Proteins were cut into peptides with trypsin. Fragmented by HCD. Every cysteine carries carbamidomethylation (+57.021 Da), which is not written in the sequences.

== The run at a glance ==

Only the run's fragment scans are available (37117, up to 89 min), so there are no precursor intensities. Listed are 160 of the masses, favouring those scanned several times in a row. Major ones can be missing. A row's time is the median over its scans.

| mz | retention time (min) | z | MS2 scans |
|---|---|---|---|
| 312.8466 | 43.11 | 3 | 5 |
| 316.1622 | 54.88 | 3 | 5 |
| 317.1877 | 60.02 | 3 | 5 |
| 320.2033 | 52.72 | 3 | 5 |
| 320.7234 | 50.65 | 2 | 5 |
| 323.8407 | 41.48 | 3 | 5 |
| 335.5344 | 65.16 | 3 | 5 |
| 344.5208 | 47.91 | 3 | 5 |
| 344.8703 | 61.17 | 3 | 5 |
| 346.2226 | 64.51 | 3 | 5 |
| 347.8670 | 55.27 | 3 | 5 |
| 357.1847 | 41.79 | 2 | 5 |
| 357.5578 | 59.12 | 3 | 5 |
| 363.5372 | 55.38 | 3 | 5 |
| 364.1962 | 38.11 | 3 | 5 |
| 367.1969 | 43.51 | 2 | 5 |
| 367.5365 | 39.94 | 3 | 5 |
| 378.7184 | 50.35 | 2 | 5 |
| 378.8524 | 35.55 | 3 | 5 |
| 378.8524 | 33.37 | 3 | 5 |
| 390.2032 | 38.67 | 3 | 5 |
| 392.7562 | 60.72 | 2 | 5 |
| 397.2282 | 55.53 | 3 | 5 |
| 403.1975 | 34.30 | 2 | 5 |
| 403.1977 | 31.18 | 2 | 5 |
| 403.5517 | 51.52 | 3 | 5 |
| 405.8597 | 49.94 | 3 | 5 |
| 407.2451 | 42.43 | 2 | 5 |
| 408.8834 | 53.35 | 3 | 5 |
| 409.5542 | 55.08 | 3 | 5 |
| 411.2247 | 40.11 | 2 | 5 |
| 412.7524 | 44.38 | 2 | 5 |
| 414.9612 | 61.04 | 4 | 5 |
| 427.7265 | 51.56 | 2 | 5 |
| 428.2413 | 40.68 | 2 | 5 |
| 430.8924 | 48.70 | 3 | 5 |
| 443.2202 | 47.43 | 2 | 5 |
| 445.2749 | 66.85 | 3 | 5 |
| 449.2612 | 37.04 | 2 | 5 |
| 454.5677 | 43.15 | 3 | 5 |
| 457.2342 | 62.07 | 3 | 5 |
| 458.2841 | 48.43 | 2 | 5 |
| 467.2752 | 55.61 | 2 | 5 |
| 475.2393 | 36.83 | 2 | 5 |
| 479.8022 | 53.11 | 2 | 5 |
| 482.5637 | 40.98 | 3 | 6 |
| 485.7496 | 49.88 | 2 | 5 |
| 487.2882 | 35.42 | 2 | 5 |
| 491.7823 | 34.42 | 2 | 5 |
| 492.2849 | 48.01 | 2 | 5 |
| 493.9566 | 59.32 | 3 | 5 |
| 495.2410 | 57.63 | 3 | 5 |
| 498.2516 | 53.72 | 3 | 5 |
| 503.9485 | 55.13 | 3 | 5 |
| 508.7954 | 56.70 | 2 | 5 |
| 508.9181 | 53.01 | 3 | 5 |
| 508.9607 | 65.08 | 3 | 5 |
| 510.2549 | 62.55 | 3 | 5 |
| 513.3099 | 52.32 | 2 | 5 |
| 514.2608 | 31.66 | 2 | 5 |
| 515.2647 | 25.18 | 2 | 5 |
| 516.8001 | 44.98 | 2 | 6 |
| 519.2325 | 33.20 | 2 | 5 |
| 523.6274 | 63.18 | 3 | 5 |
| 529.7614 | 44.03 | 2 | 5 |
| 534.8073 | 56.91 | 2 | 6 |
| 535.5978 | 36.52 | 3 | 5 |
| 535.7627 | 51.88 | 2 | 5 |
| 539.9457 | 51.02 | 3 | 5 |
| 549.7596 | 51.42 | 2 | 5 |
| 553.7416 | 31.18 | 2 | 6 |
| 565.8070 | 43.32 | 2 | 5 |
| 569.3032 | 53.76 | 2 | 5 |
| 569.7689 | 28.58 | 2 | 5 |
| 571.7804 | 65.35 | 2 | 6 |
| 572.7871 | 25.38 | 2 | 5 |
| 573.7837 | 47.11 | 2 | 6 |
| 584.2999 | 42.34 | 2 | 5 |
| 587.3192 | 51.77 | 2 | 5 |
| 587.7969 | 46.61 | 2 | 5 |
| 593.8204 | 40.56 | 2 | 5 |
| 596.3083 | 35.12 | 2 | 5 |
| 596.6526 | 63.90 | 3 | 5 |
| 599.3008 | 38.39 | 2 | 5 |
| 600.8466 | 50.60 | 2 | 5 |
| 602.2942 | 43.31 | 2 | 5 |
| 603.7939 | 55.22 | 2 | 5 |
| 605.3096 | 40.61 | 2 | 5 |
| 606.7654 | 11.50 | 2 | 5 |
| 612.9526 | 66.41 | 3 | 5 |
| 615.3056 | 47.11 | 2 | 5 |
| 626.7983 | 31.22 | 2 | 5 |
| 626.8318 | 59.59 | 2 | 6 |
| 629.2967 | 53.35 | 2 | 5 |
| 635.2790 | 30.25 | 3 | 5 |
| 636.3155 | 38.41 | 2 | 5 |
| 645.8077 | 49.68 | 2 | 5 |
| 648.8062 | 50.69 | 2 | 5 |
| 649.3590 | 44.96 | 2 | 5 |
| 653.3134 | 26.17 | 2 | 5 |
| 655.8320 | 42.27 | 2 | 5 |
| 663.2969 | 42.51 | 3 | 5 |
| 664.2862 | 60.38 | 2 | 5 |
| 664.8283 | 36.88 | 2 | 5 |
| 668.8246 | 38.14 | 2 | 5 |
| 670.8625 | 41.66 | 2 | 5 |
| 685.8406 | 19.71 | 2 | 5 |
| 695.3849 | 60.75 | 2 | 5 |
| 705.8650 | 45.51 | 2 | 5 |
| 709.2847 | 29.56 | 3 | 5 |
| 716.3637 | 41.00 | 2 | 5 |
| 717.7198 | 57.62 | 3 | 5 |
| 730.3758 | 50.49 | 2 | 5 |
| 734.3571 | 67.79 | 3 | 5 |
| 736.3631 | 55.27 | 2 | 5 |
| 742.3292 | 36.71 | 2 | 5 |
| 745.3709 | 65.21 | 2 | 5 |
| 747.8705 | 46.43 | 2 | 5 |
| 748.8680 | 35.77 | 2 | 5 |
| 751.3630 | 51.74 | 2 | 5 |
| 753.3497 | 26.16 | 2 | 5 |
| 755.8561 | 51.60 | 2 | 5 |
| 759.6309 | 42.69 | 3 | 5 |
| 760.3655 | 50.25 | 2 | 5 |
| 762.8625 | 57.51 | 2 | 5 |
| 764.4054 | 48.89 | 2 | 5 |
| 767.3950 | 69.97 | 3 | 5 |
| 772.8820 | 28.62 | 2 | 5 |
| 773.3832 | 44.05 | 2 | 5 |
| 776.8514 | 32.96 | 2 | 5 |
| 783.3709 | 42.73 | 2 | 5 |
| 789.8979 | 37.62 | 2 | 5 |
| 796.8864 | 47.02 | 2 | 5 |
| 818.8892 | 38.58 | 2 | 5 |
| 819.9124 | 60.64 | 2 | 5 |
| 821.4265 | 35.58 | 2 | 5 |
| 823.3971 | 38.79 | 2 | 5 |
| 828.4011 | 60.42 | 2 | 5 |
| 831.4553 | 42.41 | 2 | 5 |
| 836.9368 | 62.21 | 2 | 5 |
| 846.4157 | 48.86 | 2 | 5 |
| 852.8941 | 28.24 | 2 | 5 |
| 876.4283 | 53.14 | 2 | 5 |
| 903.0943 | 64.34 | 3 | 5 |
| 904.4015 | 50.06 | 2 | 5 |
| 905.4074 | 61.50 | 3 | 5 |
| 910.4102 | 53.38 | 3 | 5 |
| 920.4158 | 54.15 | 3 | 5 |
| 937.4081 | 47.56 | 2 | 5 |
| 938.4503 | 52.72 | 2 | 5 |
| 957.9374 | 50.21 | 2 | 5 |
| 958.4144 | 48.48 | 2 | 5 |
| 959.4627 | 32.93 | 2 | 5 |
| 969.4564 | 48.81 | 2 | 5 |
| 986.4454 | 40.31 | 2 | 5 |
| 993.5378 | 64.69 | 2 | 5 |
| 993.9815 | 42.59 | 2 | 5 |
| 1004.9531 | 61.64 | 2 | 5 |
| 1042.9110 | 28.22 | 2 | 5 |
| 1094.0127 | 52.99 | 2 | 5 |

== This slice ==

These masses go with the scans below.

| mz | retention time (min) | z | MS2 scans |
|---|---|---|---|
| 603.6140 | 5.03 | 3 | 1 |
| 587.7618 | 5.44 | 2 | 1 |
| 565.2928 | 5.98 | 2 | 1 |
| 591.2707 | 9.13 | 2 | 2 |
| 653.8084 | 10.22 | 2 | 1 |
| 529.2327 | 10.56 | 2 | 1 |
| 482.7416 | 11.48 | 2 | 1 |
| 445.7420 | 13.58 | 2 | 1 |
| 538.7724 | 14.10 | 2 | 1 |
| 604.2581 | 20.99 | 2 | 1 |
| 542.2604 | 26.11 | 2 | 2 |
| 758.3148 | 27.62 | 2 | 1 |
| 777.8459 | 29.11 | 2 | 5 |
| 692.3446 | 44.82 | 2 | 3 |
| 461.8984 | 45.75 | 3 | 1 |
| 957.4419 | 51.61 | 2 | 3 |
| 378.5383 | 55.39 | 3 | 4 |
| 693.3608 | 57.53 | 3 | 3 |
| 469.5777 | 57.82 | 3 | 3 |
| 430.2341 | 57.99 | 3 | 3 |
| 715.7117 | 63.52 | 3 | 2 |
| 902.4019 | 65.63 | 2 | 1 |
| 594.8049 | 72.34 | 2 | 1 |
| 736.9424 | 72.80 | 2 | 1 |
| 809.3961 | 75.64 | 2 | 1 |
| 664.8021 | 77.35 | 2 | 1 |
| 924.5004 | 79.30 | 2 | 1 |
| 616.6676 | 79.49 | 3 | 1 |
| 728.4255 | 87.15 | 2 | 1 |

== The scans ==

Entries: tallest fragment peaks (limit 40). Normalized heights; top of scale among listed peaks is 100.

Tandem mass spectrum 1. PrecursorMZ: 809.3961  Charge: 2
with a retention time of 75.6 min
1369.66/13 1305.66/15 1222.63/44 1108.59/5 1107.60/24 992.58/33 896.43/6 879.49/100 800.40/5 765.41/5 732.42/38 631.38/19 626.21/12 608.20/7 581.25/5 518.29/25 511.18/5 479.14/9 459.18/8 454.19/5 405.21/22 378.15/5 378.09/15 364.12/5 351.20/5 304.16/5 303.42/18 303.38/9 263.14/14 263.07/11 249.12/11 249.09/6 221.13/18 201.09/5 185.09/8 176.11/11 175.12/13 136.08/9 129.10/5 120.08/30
Peptide candidates:
* FTM[Oxidation]DDIFTLLTER (0.99)
Peak assignments: {"175.12": "y1 +R", "304.16": "y2 +E", "405.21": "y3 +T", "518.29": "y4 +L", "631.38": "y5 +L", "732.42": "y6 +T", "879.49": "y7 +F", "992.58": "y8 +I", "1107.60": "y9 +D", "1222.63": "y10 +D", "1369.66": "y11 +M[Oxidation]", "249.12": "b2 +FT", "511.18": "b4 +M[Oxidation]D", "626.21": "b5 +D", "1305.66": "y11-64", "378.15": "b3-18", "608.20": "b5-18", "221.13": "a2", "249.09": "int TM[Oxidation]", "263.07": "int M[Oxidation]D", "364.12": "int TM[Oxidation]D", "378.09": "int M[Oxidation]DD", "479.14": "int TM[Oxidation]DD", "120.08": "immonium F"}

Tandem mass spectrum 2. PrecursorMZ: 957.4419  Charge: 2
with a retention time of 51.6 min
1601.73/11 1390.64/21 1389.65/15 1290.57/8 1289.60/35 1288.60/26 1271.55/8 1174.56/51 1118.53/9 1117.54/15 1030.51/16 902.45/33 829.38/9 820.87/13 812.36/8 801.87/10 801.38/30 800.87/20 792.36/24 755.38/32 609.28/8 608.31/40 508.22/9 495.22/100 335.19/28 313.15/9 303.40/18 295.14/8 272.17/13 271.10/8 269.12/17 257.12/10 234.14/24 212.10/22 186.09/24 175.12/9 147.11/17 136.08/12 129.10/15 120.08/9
Peptide candidates:
* ANAGPNTNGSQFFICTSK (0.99)
Peak assignments: {"147.11": "y1 +K", "234.14": "y2 +S", "335.19": "y3 +T", "495.22": "y4 +C", "608.31": "y5 +I", "755.38": "y6 +F", "902.45": "y7 +F", "1030.51": "y8 +Q", "1117.54": "y9 +S", "1174.56": "y10 +G", "1288.60": "y11 +N", "1389.65": "y12 +T", "800.87": "y14^2 +PN", "829.38": "y15^2 +G", "186.09": "b2 +AN", "257.12": "b3 +A", "129.10": "y1-18", "792.36": "y14-17^2", "820.87": "y15-17^2", "508.22": "b6-17", "212.10": "int PN", "269.12": "int GPN", "295.14": "int PNT-18", "313.15": "int PNT", "120.08": "immonium F", "801.38": "y14^2+i", "1289.60": "y11+i"}

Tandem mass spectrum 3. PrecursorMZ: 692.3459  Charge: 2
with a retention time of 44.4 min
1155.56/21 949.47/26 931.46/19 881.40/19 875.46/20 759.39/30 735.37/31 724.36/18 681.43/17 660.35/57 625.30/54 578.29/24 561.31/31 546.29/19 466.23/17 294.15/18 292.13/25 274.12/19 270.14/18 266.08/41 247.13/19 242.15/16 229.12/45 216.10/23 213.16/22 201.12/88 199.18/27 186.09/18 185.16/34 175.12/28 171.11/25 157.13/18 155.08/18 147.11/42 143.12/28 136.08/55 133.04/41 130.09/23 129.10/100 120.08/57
Peptide candidates:
* DITDSKVPAYM[Oxidation]K (0.90)
Peak assignments: {"147.11": "y1 +K", "294.15": "y2 +M[Oxidation]", "625.30": "y5 +PAY", "724.36": "y6 +V", "1155.56": "y10", "578.29": "y10^2", "229.12": "b2 +DI", "759.39": "b7", "129.10": "y1-18", "130.09": "y1-17", "546.29": "y10-64^2", "201.12": "a2", "136.08": "immonium Y"}

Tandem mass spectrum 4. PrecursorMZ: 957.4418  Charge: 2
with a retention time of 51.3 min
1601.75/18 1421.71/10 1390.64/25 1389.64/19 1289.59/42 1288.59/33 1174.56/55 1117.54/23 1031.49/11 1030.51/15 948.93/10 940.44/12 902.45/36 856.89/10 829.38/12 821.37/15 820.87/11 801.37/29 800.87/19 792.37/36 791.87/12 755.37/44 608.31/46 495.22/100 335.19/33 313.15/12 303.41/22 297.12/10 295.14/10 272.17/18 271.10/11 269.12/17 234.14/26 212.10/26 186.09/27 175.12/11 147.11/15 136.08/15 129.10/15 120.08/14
Same precursor as scan 2 and at about the same time. Recurring here: scan 2's y7, y8, y9, y10, y11, y12, y14^2 and y15^2.
Peptide candidates:
* ANAGPNTNGSQFFICTSK (0.99)
Peak assignments: {"147.11": "y1 +K", "234.14": "y2 +S", "335.19": "y3 +T", "495.22": "y4 +C", "608.31": "y5 +I", "755.37": "y6 +F", "902.45": "y7 +F", "1030.51": "y8 +Q", "1117.54": "y9 +S", "1174.56": "y10 +G", "1288.59": "y11 +N", "1389.64": "y12 +T", "800.87": "y14^2 +PN", "829.38": "y15^2 +G", "186.09": "b2 +AN", "129.10": "y1-18", "791.87": "y14-18^2", "792.37": "y14-17^2", "820.87": "y15-17^2", "297.12": "b4-17", "948.93": "precursor-17^2", "212.10": "int PN", "269.12": "int GPN", "295.14": "int PNT-18", "313.15": "int PNT", "120.08": "immonium F", "801.37": "y14^2+i", "821.37": "y15-17^2+i", "1289.59": "y11+i", "1390.64": "y12+i"}

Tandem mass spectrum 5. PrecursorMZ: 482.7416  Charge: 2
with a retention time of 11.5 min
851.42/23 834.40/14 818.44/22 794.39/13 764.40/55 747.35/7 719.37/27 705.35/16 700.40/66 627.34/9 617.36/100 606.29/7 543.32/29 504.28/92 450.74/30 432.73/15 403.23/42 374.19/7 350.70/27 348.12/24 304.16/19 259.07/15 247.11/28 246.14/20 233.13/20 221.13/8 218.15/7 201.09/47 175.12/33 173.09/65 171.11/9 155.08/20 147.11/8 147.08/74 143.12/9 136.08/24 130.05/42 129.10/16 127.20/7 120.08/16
Peptide candidates:
* AEM[Oxidation]LTVER (0.99)
Peak assignments: {"175.12": "y1 +R", "304.16": "y2 +E", "403.23": "y3 +V", "504.28": "y4 +T", "617.36": "y5 +L", "764.40": "y6 +M[Oxidation]", "201.09": "b2 +AE", "348.12": "b3 +M[Oxidation]", "700.40": "y6-64", "374.19": "y6-17^2", "173.09": "a2", "450.74": "precursor-64^2"}

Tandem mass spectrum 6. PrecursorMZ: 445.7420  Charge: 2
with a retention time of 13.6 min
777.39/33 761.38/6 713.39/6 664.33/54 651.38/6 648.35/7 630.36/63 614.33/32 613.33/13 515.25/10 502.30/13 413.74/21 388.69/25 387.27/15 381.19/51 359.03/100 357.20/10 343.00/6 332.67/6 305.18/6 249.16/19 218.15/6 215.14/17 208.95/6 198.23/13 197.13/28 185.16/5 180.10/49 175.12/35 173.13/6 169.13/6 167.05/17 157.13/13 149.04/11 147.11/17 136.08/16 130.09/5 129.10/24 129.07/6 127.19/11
Peptide candidates:
* LM[Oxidation]QDVIR (0.45)
* IM[Oxidation]QDLVR (0.45)
Peak assignments for the leading candidate: {"175.12": "y1 +R", "387.27": "y3 +VI", "502.30": "y4 +D", "630.36": "y5 +Q", "777.39": "y6 +M[Oxidation]", "613.33": "y5-17", "713.39": "y6-64", "197.13": "b2-64", "413.74": "precursor-64^2"}

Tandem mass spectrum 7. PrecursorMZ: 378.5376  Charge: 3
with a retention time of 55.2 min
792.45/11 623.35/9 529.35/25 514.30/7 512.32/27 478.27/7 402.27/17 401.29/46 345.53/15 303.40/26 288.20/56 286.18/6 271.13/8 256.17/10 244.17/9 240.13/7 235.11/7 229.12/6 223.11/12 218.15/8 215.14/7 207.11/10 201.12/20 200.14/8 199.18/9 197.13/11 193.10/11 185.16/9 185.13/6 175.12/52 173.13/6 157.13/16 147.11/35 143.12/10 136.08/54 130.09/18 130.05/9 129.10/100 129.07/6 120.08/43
Peptide candidates:
* M[Oxidation]KEAEQLIR (0.98)
Peak assignments: {"175.12": "y1 +R", "288.20": "y2 +I", "401.29": "y3 +L", "529.35": "y4 +Q", "512.32": "y4-17"}

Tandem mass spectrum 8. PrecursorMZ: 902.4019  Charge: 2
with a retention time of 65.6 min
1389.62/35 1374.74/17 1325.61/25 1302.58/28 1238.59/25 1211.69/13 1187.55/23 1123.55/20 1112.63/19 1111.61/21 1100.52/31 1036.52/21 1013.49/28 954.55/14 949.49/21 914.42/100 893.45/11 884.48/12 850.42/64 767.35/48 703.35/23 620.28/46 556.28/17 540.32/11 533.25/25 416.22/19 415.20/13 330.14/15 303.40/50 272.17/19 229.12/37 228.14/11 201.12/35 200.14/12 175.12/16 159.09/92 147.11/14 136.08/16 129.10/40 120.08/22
Peptide candidates:
* VEWSDSSVFFSGGM[Oxidation]PR (0.99)
Peak assignments: {"175.12": "y1 +R", "272.17": "y2 +P", "533.25": "y5 +GGM[Oxidation]", "620.28": "y6 +S", "767.35": "y7 +F", "914.42": "y8 +F", "1013.49": "y9 +V", "1100.52": "y10 +S", "1187.55": "y11 +S", "1302.58": "y12 +D", "1389.62": "y13 +S", "229.12": "b2 +VE", "415.20": "b3 +W", "556.28": "y6-64", "703.35": "y7-64", "850.42": "y8-64", "949.49": "y9-64", "1036.52": "y10-64", "1123.55": "y11-64", "1238.59": "y12-64", "1325.61": "y13-64", "201.12": "a2", "120.08": "immonium F", "159.09": "immonium W"}

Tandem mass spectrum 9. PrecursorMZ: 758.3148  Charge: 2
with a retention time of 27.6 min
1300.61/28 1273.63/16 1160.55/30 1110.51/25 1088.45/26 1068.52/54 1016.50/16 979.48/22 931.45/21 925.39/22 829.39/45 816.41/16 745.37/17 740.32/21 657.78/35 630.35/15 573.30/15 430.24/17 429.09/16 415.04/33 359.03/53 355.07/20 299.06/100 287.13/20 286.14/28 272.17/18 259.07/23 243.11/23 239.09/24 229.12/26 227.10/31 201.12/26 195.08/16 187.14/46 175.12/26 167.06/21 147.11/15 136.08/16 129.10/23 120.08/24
Peptide candidates:
* SNPEYSGM[Oxidation]LDCAR (0.90)
Peak assignments: {"175.12": "y1 +R", "925.39": "y8", "1088.45": "y9 +Y", "657.78": "y11^2 +PE", "136.08": "immonium Y"}

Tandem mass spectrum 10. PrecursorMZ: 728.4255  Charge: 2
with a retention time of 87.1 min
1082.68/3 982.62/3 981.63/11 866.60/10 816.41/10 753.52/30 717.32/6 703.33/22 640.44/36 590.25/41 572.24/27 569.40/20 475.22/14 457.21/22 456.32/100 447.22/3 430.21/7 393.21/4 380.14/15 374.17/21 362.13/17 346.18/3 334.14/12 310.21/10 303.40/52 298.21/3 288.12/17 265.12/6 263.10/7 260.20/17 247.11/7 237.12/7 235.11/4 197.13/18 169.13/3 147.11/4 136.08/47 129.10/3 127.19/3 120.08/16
Peptide candidates:
* [Gln->pyro-Glu]-QVYTDLLAIPVIK (0.99)
Peak assignments: {"147.11": "y1 +K", "260.20": "y2 +I", "456.32": "y4 +PV", "569.40": "y5 +I", "640.44": "y6 +A", "753.52": "y7 +L", "866.60": "y8 +L", "981.63": "y9 +D", "1082.68": "y10 +T", "374.17": "b3 +[Gln->pyro-Glu]-QVY", "475.22": "b4 +T", "590.25": "b5 +D", "703.33": "b6 +L", "816.41": "b7 +L", "129.10": "y1-18", "457.21": "b4-18", "572.24": "b5-18", "346.18": "a3", "447.22": "a4", "169.13": "int PV-28", "197.13": "int PV", "237.12": "int YT-28", "247.11": "int YT-18", "265.12": "int YT", "298.21": "int LLA", "310.21": "int IPV", "362.13": "int YTD-18", "380.14": "int YTD", "136.08": "immonium Y"}

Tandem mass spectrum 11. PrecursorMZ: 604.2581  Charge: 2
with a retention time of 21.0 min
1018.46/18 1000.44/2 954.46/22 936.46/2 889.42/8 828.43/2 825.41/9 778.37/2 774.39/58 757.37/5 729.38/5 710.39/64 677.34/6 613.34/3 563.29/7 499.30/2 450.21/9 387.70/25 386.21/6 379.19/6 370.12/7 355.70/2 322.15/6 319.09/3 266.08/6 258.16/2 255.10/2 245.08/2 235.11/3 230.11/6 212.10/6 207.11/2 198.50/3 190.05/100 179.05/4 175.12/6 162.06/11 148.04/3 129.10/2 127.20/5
Peptide candidates:
* [Acetyl]-M[Oxidation]EDPNLQM[Oxidation]R (0.99)
Peak assignments: {"175.12": "y1 +R", "322.15": "y2 +M[Oxidation]", "450.21": "y3 +Q", "563.29": "y4 +L", "677.34": "y5 +N", "774.39": "y6 +P", "387.70": "y6^2", "889.42": "y7 +D", "1018.46": "y8 +E", "190.05": "b1 +[Acetyl]-M[Oxidation]", "319.09": "b2 +E", "258.16": "y2-64", "386.21": "y3-64", "499.30": "y4-64", "613.34": "y5-64", "710.39": "y6-64", "757.37": "y6-17", "355.70": "y6-64^2", "379.19": "y6-17^2", "825.41": "y7-64", "954.46": "y8-64", "1000.44": "y8-18", "255.10": "b2-64", "370.12": "b3-64", "162.06": "a1", "212.10": "int PN", "245.08": "int ED"}

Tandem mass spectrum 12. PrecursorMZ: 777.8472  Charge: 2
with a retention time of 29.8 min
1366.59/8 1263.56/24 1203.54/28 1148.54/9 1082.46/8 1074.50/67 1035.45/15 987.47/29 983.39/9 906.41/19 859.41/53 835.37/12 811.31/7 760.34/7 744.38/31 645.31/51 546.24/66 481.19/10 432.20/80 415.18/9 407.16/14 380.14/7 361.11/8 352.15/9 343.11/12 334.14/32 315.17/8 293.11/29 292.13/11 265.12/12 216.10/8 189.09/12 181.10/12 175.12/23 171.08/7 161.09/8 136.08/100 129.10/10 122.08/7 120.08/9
Peptide candidates:
* STYESQDVVNPCR (0.99)
Peak assignments: {"175.12": "y1 +R", "432.20": "y3 +PC", "546.24": "y4 +N", "645.31": "y5 +V", "744.38": "y6 +V", "859.41": "y7 +D", "987.47": "y8 +Q", "1074.50": "y9 +S", "1203.54": "y10 +E", "1366.59": "y11 +Y", "189.09": "b2 +ST", "352.15": "b3 +Y", "811.31": "b7", "415.18": "y3-17", "171.08": "b2-18", "334.14": "b3-18", "161.09": "a2", "216.10": "int SQ", "265.12": "int TY", "293.11": "int YE", "380.14": "int YES", "136.08": "immonium Y"}

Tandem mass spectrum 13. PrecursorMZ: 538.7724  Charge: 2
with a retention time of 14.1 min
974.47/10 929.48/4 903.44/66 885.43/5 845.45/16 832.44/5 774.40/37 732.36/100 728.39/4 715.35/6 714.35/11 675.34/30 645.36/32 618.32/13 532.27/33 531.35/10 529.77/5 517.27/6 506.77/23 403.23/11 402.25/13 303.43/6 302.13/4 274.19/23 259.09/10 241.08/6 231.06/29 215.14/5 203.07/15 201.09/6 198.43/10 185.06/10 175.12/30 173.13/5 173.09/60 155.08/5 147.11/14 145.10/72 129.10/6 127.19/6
Peptide candidates:
* TAEEIEEVR as its M+1 isotope (0.99)
Peak assignments: {"175.12": "y1 +R", "274.19": "y2 +V", "403.23": "y3 +E", "532.27": "y4 +E", "645.36": "y5 +I", "774.40": "y6 +E", "903.44": "y7 +E", "974.47": "y8 +A", "173.09": "b2 +TA", "302.13": "b3 +E", "885.43": "y7-18", "155.08": "b2-18", "145.10": "a2", "201.09": "int AE", "241.08": "int EE-18", "259.09": "int EE"}

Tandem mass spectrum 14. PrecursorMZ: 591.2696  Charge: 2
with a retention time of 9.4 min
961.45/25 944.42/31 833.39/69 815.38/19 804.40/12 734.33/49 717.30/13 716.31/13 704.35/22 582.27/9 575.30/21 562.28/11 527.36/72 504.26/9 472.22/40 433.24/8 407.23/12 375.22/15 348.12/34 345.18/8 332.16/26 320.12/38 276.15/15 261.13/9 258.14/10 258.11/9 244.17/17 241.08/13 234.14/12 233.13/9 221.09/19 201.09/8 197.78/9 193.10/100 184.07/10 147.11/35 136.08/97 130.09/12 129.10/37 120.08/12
Peptide candidates:
* GYQEEAEVEK (0.99)
Peak assignments: {"147.11": "y1 +K", "276.15": "y2 +E", "375.22": "y3 +V", "504.26": "y4 +E", "575.30": "y5 +A", "704.35": "y6 +E", "833.39": "y7 +E", "961.45": "y8 +Q", "221.09": "b2 +GY", "129.10": "y1-18", "130.09": "y1-17", "258.14": "y2-18", "815.38": "y7-18", "944.42": "y8-17", "472.22": "y8-18^2", "193.10": "a2", "201.09": "int EA", "258.11": "int QE", "136.08": "immonium Y"}

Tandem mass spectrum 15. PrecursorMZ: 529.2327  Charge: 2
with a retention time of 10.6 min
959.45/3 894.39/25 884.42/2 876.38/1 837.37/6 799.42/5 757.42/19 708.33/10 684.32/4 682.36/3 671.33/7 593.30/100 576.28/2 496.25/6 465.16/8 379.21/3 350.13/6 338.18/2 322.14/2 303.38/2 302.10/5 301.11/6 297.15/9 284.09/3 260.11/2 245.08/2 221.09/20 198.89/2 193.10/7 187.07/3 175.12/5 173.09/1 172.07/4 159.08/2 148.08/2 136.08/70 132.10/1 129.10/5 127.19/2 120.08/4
Peptide candidates:
* YGEDPGTYR (0.99)
Peak assignments: {"175.12": "y1 +R", "338.18": "y2 +Y", "496.25": "y4 +GT", "593.30": "y5 +P", "297.15": "y5^2", "708.33": "y6 +D", "837.37": "y7 +E", "894.39": "y8 +G", "221.09": "b2 +YG", "350.13": "b3 +E", "465.16": "b4 +D", "576.28": "y5-17", "876.38": "y8-18", "193.10": "a2", "322.14": "a3", "159.08": "int GT", "187.07": "int GE", "245.08": "int ED", "284.09": "int GED-18", "302.10": "int GED", "136.08": "immonium Y"}

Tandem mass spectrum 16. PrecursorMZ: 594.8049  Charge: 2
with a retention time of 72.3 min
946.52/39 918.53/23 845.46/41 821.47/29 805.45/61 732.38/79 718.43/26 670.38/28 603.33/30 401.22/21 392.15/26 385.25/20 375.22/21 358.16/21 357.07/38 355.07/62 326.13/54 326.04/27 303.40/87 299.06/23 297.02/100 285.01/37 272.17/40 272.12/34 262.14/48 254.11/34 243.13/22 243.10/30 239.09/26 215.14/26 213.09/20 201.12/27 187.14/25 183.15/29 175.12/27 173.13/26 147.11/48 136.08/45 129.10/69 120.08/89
Peptide candidates:
* [Acetyl]-AETLEDLIDK (0.99)
Peak assignments: {"147.11": "y1 +K", "262.14": "y2 +D", "375.22": "y3 +I", "603.33": "y5 +DL", "732.38": "y6 +E", "845.46": "y7 +L", "946.52": "y8 +T", "243.10": "b2 +[Acetyl]-AE", "129.10": "y1-18", "326.13": "b3-18", "358.16": "int LED"}

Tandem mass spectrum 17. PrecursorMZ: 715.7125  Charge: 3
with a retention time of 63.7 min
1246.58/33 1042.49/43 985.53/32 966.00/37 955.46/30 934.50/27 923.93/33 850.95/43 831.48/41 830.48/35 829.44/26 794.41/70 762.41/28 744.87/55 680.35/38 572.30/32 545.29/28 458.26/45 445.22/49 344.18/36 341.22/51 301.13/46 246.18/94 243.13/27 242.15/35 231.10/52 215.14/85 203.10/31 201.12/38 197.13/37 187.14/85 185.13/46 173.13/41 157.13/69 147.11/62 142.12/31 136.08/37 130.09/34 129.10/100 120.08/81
Peptide candidates:
* LTTELVEVM[Oxidation]QGVEKNPDVK (0.99)
Peak assignments: {"147.11": "y1 +K", "246.18": "y2 +V", "458.26": "y4 +PD", "572.30": "y5 +N", "829.44": "y7 +EK", "985.53": "y9 +GV", "680.35": "y12^2 +VM[Oxidation]Q", "744.87": "y13^2 +E", "794.41": "y14^2 +V", "850.95": "y15^2 +L", "966.00": "y17^2 +TE", "215.14": "b2 +LT", "129.10": "y1-18", "130.09": "y1-17", "344.18": "y3-17", "762.41": "y14-64^2", "197.13": "b2-18", "187.14": "a2", "203.10": "int TT", "231.10": "int TE", "243.13": "int EL"}

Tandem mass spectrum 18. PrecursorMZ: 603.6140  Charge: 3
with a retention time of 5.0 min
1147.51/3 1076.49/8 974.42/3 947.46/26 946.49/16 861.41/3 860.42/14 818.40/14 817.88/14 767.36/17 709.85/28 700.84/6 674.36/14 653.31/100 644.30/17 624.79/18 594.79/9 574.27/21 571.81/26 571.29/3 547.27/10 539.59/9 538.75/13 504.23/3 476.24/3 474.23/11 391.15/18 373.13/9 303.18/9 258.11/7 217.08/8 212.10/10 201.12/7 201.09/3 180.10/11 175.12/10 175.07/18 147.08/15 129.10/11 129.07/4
Peptide candidates:
* SSTDIGTAESGEGGKEQR (0.99)
Peak assignments: {"175.12": "y1 +R", "303.18": "y2 +Q", "674.36": "y6", "860.42": "y8 +GE", "947.46": "y9 +S", "474.23": "y9^2", "1076.49": "y10 +E", "538.75": "y10^2", "574.27": "y11^2 +A", "624.79": "y12^2 +T", "653.31": "y13^2 +G", "709.85": "y14^2 +I", "767.36": "y15^2 +D", "817.88": "y16^2 +T", "861.41": "y17^2 +S", "175.07": "b2 +SS", "391.15": "b4 +TD", "504.23": "b5 +I", "644.30": "y13-18^2", "700.84": "y14-18^2", "258.11": "b3-18", "373.13": "b4-18", "147.08": "a2", "476.24": "a5", "201.09": "int AE", "217.08": "int TD"}

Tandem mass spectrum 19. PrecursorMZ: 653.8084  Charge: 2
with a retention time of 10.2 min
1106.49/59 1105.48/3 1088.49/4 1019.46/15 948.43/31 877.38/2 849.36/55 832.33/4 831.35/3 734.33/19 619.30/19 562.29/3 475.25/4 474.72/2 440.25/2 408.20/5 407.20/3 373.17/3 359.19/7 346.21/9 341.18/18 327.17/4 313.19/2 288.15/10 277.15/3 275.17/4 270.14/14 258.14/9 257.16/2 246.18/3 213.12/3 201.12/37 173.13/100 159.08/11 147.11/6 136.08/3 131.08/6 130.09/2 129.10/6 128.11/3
Peptide candidates:
* SISAVDDGSEAQK (0.99)
Peak assignments: {"147.11": "y1 +K", "275.17": "y2 +Q", "346.21": "y3 +A", "475.25": "y4 +E", "562.29": "y5 +S", "619.30": "y6 +G", "734.33": "y7 +D", "849.36": "y8 +D", "948.43": "y9 +V", "474.72": "y9^2", "1019.46": "y10 +A", "1106.49": "y11 +S", "201.12": "b2 +SI", "288.15": "b3 +S", "359.19": "b4 +A", "129.10": "y1-18", "130.09": "y1-17", "257.16": "y2-18", "258.14": "y2-17", "831.35": "y8-18", "832.33": "y8-17", "1088.49": "y11-18", "270.14": "b3-18", "341.18": "b4-18", "440.25": "b5-18", "173.13": "a2", "131.08": "int SA-28", "159.08": "int SA", "373.17": "int SAVD"}

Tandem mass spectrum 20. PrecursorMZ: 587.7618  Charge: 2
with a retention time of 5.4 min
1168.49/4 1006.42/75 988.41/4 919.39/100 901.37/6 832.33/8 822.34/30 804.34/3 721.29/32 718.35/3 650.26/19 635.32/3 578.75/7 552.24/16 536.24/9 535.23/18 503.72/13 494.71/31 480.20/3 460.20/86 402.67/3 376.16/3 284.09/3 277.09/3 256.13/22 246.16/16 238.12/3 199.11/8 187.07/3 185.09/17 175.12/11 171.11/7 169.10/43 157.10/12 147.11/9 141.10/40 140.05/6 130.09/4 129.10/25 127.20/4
Peptide candidates:
* APSPTADCEAR (0.99)
Peak assignments: {"175.12": "y1 +R", "246.16": "y2 +A", "535.23": "y4 +CE", "650.26": "y5 +D", "721.29": "y6 +A", "822.34": "y7 +T", "919.39": "y8 +P", "460.20": "y8^2", "1006.42": "y9 +S", "503.72": "y9^2", "552.24": "y10^2 +P", "169.10": "b2 +AP", "256.13": "b3 +S", "804.34": "y7-18", "402.67": "y7-18^2", "988.41": "y9-18", "494.71": "y9-18^2", "238.12": "b3-18", "141.10": "a2", "578.75": "precursor-18^2", "157.10": "int PS-28", "171.11": "int PT-28", "185.09": "int PS", "187.07": "int AD", "199.11": "int PT"}

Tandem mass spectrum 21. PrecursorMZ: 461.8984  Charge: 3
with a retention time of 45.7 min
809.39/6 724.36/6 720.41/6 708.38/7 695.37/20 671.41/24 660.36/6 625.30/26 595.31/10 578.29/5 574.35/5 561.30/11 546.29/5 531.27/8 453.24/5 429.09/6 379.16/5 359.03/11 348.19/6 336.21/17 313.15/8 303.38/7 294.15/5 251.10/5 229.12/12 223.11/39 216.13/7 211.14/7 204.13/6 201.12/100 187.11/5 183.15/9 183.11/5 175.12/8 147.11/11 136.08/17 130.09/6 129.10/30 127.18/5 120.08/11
Same neutral mass as scan 3, in a different charge state. Shared peaks include that scan's b2, y1, y2, y5, y6 and y10^2.
Peptide candidates:
* DITDSKVPAYM[Oxidation]K (0.90)
Peak assignments: {"147.11": "y1 +K", "294.15": "y2 +M[Oxidation]", "625.30": "y5 +PAY", "313.15": "y5^2", "724.36": "y6 +V", "578.29": "y10^2", "229.12": "b2 +DI", "129.10": "y1-18", "130.09": "y1-17", "561.30": "y5-64", "546.29": "y10-64^2", "201.12": "a2", "136.08": "immonium Y"}

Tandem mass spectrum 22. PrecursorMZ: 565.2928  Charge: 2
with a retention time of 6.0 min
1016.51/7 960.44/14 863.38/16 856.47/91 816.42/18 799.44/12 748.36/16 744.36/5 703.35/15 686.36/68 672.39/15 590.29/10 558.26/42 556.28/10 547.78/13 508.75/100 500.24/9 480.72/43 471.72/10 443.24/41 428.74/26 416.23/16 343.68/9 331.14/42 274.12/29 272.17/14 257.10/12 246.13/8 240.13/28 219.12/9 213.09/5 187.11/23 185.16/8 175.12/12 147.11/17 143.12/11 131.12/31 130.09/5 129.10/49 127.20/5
Peptide candidates:
* LCGIKDGNPR (0.99)
Peak assignments: {"175.12": "y1 +R", "272.17": "y2 +P", "443.24": "y4 +GN", "558.26": "y5 +D", "686.36": "y6 +K", "343.68": "y6^2", "799.44": "y7 +I", "856.47": "y8 +G", "428.74": "y8^2", "508.75": "y9^2 +C", "274.12": "b2 +LC", "331.14": "b3 +G", "500.24": "y9-17^2", "246.13": "a2", "556.28": "precursor-18^2"}

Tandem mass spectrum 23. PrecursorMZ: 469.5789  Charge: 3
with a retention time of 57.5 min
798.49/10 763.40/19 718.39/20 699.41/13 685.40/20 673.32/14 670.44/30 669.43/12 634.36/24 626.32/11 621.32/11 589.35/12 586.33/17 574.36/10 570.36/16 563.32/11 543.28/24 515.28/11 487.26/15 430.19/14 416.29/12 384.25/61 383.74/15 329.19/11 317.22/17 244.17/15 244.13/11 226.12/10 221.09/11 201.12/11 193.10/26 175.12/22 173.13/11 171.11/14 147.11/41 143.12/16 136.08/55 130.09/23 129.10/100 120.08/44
Peptide candidates:
* KDGELTEAM[Oxidation]VGLK (0.99)
Peak assignments: {"147.11": "y1 +K", "317.22": "y3 +GL", "416.29": "y4 +V", "563.32": "y5 +M[Oxidation]", "634.36": "y6 +A", "763.40": "y7 +E", "244.13": "b2 +KD", "430.19": "b4 +GE", "543.28": "b5 +L", "129.10": "y1-18", "130.09": "y1-17", "570.36": "y6-64", "699.41": "y7-64", "226.12": "b2-18", "626.32": "b6-18", "515.28": "a5"}
Probably mixed in: TNCPHIVVGTPGR/3 at m/z 469.91, with y1 175.12, y3 329.19, y5 487.26, y6 586.33, y7 685.40, y8 798.49

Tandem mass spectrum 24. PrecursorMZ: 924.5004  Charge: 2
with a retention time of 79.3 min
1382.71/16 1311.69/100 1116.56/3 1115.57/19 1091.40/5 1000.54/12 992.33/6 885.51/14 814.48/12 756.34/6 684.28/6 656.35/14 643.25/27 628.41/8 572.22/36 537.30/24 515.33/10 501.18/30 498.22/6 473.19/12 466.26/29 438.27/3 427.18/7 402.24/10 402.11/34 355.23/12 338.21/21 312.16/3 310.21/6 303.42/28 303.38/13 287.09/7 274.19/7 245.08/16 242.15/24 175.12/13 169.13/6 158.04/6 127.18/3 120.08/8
Peptide candidates:
* [Gln->pyro-Glu]-QLLQAPVDDAGEILQVR (0.99)
Peak assignments: {"175.12": "y1 +R", "274.19": "y2 +V", "402.24": "y3 +Q", "515.33": "y4 +L", "628.41": "y5 +I", "814.48": "y7 +GE", "885.51": "y8 +A", "1000.54": "y9 +D", "1115.57": "y10 +D", "1311.69": "y12 +PV", "656.35": "y12^2", "1382.71": "y13 +A", "338.21": "b3 +[Gln->pyro-Glu]-QLL", "466.26": "b4 +Q", "537.30": "b5 +A", "310.21": "a3", "438.27": "a4", "242.15": "int LQ", "312.16": "int PVD", "355.23": "int LLQ", "427.18": "int PVDD", "498.22": "int PVDDA"}

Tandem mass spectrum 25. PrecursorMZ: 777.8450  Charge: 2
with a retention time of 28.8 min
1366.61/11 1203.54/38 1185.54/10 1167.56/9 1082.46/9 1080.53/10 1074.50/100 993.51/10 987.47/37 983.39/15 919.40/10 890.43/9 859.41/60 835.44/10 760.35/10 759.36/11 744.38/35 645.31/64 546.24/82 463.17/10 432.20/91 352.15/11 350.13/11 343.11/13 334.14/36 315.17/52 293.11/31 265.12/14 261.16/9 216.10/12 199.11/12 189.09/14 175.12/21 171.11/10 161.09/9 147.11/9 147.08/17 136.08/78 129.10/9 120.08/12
Same precursor as scan 12. The peaks in common include that scan's y4, y5, y6, y7, y8, y9, y10 and y11.
Peptide candidates:
* STYESQDVVNPCR (0.99)
Peak assignments: {"175.12": "y1 +R", "432.20": "y3 +PC", "546.24": "y4 +N", "645.31": "y5 +V", "744.38": "y6 +V", "859.41": "y7 +D", "987.47": "y8 +Q", "1074.50": "y9 +S", "1203.54": "y10 +E", "1366.61": "y11 +Y", "189.09": "b2 +ST", "352.15": "b3 +Y", "334.14": "b3-18", "161.09": "a2", "216.10": "int SQ", "265.12": "int TY", "293.11": "int YE", "136.08": "immonium Y"}

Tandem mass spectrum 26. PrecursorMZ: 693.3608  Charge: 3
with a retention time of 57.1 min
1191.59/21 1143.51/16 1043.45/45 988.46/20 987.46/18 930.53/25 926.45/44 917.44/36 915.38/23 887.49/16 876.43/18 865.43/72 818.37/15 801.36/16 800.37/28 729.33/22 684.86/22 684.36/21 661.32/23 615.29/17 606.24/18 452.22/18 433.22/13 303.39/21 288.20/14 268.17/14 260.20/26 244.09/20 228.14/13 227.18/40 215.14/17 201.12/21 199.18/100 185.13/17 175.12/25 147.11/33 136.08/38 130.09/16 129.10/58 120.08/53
Peptide candidates:
* IITTGDKGTPTQPYTEDIK (0.90)
Peak assignments: {"147.11": "y1 +K", "260.20": "y2 +I", "865.43": "y7", "433.22": "y7^2", "1191.59": "y10 +PTQ", "926.45": "y17^2", "227.18": "b2 +II", "887.49": "b9", "129.10": "y1-18", "130.09": "y1-17", "917.44": "y17-18^2", "199.18": "a2", "215.14": "int IT", "136.08": "immonium Y"}

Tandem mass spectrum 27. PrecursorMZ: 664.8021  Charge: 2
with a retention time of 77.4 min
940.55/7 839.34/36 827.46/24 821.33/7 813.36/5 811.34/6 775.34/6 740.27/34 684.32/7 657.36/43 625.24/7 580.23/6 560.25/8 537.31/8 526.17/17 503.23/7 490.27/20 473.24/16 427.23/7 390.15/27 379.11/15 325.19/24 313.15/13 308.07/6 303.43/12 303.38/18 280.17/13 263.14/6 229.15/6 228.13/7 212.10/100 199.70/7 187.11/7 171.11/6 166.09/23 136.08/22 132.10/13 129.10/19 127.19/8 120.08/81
Peptide candidates:
* CM[Oxidation]AFVDVPNLF (0.99)
Peak assignments: {"166.09": "y1 +F", "490.27": "y4 +PNL", "308.07": "b2 +CM[Oxidation]", "379.11": "b3 +A", "526.17": "b4 +F", "625.24": "b5 +V", "740.27": "b6 +D", "839.34": "b7 +V", "473.24": "y4-17", "775.34": "b7-64", "821.33": "b7-18", "811.34": "a7", "325.19": "int PNL", "120.08": "immonium F"}

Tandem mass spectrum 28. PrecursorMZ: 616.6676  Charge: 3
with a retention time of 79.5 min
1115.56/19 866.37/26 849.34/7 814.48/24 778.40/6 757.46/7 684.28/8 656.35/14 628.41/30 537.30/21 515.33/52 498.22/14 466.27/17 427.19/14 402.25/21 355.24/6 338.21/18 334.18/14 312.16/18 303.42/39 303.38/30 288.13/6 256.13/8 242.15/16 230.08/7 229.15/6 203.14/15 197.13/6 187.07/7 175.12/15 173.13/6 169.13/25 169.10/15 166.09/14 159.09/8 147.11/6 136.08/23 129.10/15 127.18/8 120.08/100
The same neutral mass as scan 24, in a different charge state and at about the same time. Shared peaks include that scan's b5, y1, y3, y4, y5, y7, y10 and y12^2.
Peptide candidates:
* [Gln->pyro-Glu]-QLLQAPVDDAGEILQVR (0.99)
Peak assignments: {"175.12": "y1 +R", "402.25": "y3 +QV", "515.33": "y4 +L", "628.41": "y5 +I", "757.46": "y6 +E", "814.48": "y7 +G", "1115.56": "y10 +DDA", "656.35": "y12^2 +PV", "338.21": "b3 +[Gln->pyro-Glu]-QLL", "466.27": "b4 +Q", "537.30": "b5 +A", "197.13": "a2", "312.16": "int PVD", "355.24": "int LLQ", "498.22": "int PVDDA"}

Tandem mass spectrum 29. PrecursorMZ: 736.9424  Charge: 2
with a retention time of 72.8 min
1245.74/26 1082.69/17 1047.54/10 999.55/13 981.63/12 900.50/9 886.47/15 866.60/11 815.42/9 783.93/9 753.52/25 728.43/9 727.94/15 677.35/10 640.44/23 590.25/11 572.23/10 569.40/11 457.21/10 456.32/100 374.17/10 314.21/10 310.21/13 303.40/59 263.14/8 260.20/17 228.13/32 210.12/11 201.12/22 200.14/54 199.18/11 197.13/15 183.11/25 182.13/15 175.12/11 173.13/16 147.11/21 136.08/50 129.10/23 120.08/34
Against scan 10, this peptide measures about 17.03 Da heavier. The peaks in common include scan 10's y2, y4, y5, y6, y7, y8, y9 and y10.
Peptide candidates:
* QVYTDLLAIPVIK (0.99)
Peak assignments: {"147.11": "y1 +K", "260.20": "y2 +I", "456.32": "y4 +PV", "569.40": "y5 +I", "640.44": "y6 +A", "753.52": "y7 +L", "866.60": "y8 +L", "981.63": "y9 +D", "1082.69": "y10 +T", "1245.74": "y11 +Y", "228.13": "b2 +QV", "129.10": "y1-18", "210.12": "b2-18", "374.17": "b3-17", "590.25": "b5-17", "815.42": "b7-18", "886.47": "b8-18", "999.55": "b9-18", "200.14": "a2", "727.94": "precursor-18^2", "728.43": "precursor-17^2", "197.13": "int PV", "263.14": "int VY", "310.21": "int IPV", "136.08": "immonium Y"}

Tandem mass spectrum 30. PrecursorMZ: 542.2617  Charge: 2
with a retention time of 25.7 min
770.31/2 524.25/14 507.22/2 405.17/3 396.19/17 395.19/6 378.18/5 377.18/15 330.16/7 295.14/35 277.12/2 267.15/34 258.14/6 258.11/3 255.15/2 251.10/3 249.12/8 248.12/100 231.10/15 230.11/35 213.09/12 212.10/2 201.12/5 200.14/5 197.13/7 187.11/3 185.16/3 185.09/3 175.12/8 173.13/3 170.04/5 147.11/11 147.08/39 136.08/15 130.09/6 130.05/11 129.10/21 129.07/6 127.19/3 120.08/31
Peptide candidates: not identified

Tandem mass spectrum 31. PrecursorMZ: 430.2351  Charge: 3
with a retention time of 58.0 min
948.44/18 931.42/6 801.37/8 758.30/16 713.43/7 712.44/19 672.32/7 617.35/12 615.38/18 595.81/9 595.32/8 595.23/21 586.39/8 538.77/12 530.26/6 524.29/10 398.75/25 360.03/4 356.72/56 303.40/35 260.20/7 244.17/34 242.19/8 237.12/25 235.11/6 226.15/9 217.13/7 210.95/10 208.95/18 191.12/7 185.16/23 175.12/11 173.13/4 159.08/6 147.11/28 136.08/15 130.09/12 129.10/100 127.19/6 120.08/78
Peptide candidates:
* VLKFEENGQPK (0.99)
Peak assignments: {"147.11": "y1 +K", "244.17": "y2 +P", "672.32": "y6", "801.37": "y7 +E", "948.44": "y8 +F", "538.77": "y9^2 +K", "595.32": "y10^2 +L", "129.10": "y1-18", "130.09": "y1-17", "226.15": "y2-18", "931.42": "y8-17", "530.26": "y9-17^2", "185.16": "a2", "120.08": "immonium F"}

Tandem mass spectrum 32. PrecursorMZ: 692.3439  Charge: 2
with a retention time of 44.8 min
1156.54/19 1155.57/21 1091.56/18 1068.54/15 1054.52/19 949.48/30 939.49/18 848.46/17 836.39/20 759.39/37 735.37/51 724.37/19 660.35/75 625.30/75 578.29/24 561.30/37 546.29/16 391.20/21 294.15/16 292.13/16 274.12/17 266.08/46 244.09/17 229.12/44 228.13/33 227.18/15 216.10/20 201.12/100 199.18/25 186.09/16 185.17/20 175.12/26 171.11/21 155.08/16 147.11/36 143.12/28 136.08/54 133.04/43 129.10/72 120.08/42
The same neutral mass as scan 21, in a different charge state. The peaks in common include that scan's b2, y1, y2, y5, y6 and y10^2.
Peptide candidates:
* DITDSKVPAYM[Oxidation]K (0.99)
Peak assignments: {"147.11": "y1 +K", "294.15": "y2 +M[Oxidation]", "625.30": "y5 +PAY", "724.37": "y6 +V", "939.49": "y8 +SK", "1054.52": "y9 +D", "1155.57": "y10 +T", "578.29": "y10^2", "229.12": "b2 +DI", "759.39": "b7", "129.10": "y1-18", "561.30": "y5-64", "546.29": "y10-64^2", "201.12": "a2", "660.35": "precursor-64^2", "136.08": "immonium Y"}

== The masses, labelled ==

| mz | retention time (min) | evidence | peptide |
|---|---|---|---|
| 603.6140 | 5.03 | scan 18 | SSTDIGTAESGEGGKEQR |
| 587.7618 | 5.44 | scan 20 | APSPTADCEAR |
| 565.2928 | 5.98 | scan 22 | LCGIKDGNPR |
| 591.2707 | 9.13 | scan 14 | GYQEEAEVEK |
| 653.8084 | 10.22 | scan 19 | SISAVDDGSEAQK |
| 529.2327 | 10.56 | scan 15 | YGEDPGTYR |
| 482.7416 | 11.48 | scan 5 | AEM[Oxidation]LTVER |
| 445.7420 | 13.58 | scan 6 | LM[Oxidation]QDVIR (only a guess) |
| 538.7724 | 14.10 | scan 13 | TAEEIEEVR as its M+1 isotope |
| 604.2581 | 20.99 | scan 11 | [Acetyl]-M[Oxidation]EDPNLQM[Oxidation]R |
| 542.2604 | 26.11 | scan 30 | unknown |
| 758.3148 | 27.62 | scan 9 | SNPEYSGM[Oxidation]LDCAR |
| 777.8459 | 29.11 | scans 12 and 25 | STYESQDVVNPCR |
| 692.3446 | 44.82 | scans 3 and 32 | DITDSKVPAYM[Oxidation]K |
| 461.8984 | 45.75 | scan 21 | DITDSKVPAYM[Oxidation]K |
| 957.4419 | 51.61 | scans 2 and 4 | ANAGPNTNGSQFFICTSK |
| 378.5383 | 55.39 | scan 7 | M[Oxidation]KEAEQLIR |
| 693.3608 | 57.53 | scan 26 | IITTGDKGTPTQPYTEDIK |
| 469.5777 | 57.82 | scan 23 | KDGELTEAM[Oxidation]VGLK |
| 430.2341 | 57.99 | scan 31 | VLKFEENGQPK |
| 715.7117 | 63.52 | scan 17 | LTTELVEVM[Oxidation]QGVEKNPDVK |
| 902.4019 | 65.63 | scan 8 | VEWSDSSVFFSGGM[Oxidation]PR |
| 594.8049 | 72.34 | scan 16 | [Acetyl]-AETLEDLIDK |
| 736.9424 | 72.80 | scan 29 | QVYTDLLAIPVIK |
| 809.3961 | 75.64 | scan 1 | FTM[Oxidation]DDIFTLLTER |
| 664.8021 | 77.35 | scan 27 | CM[Oxidation]AFVDVPNLF |
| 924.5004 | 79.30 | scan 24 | [Gln->pyro-Glu]-QLLQAPVDDAGEILQVR |
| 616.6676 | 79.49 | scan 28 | [Gln->pyro-Glu]-QLLQAPVDDAGEILQVR |
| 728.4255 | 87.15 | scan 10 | [Gln->pyro-Glu]-QVYTDLLAIPVIK |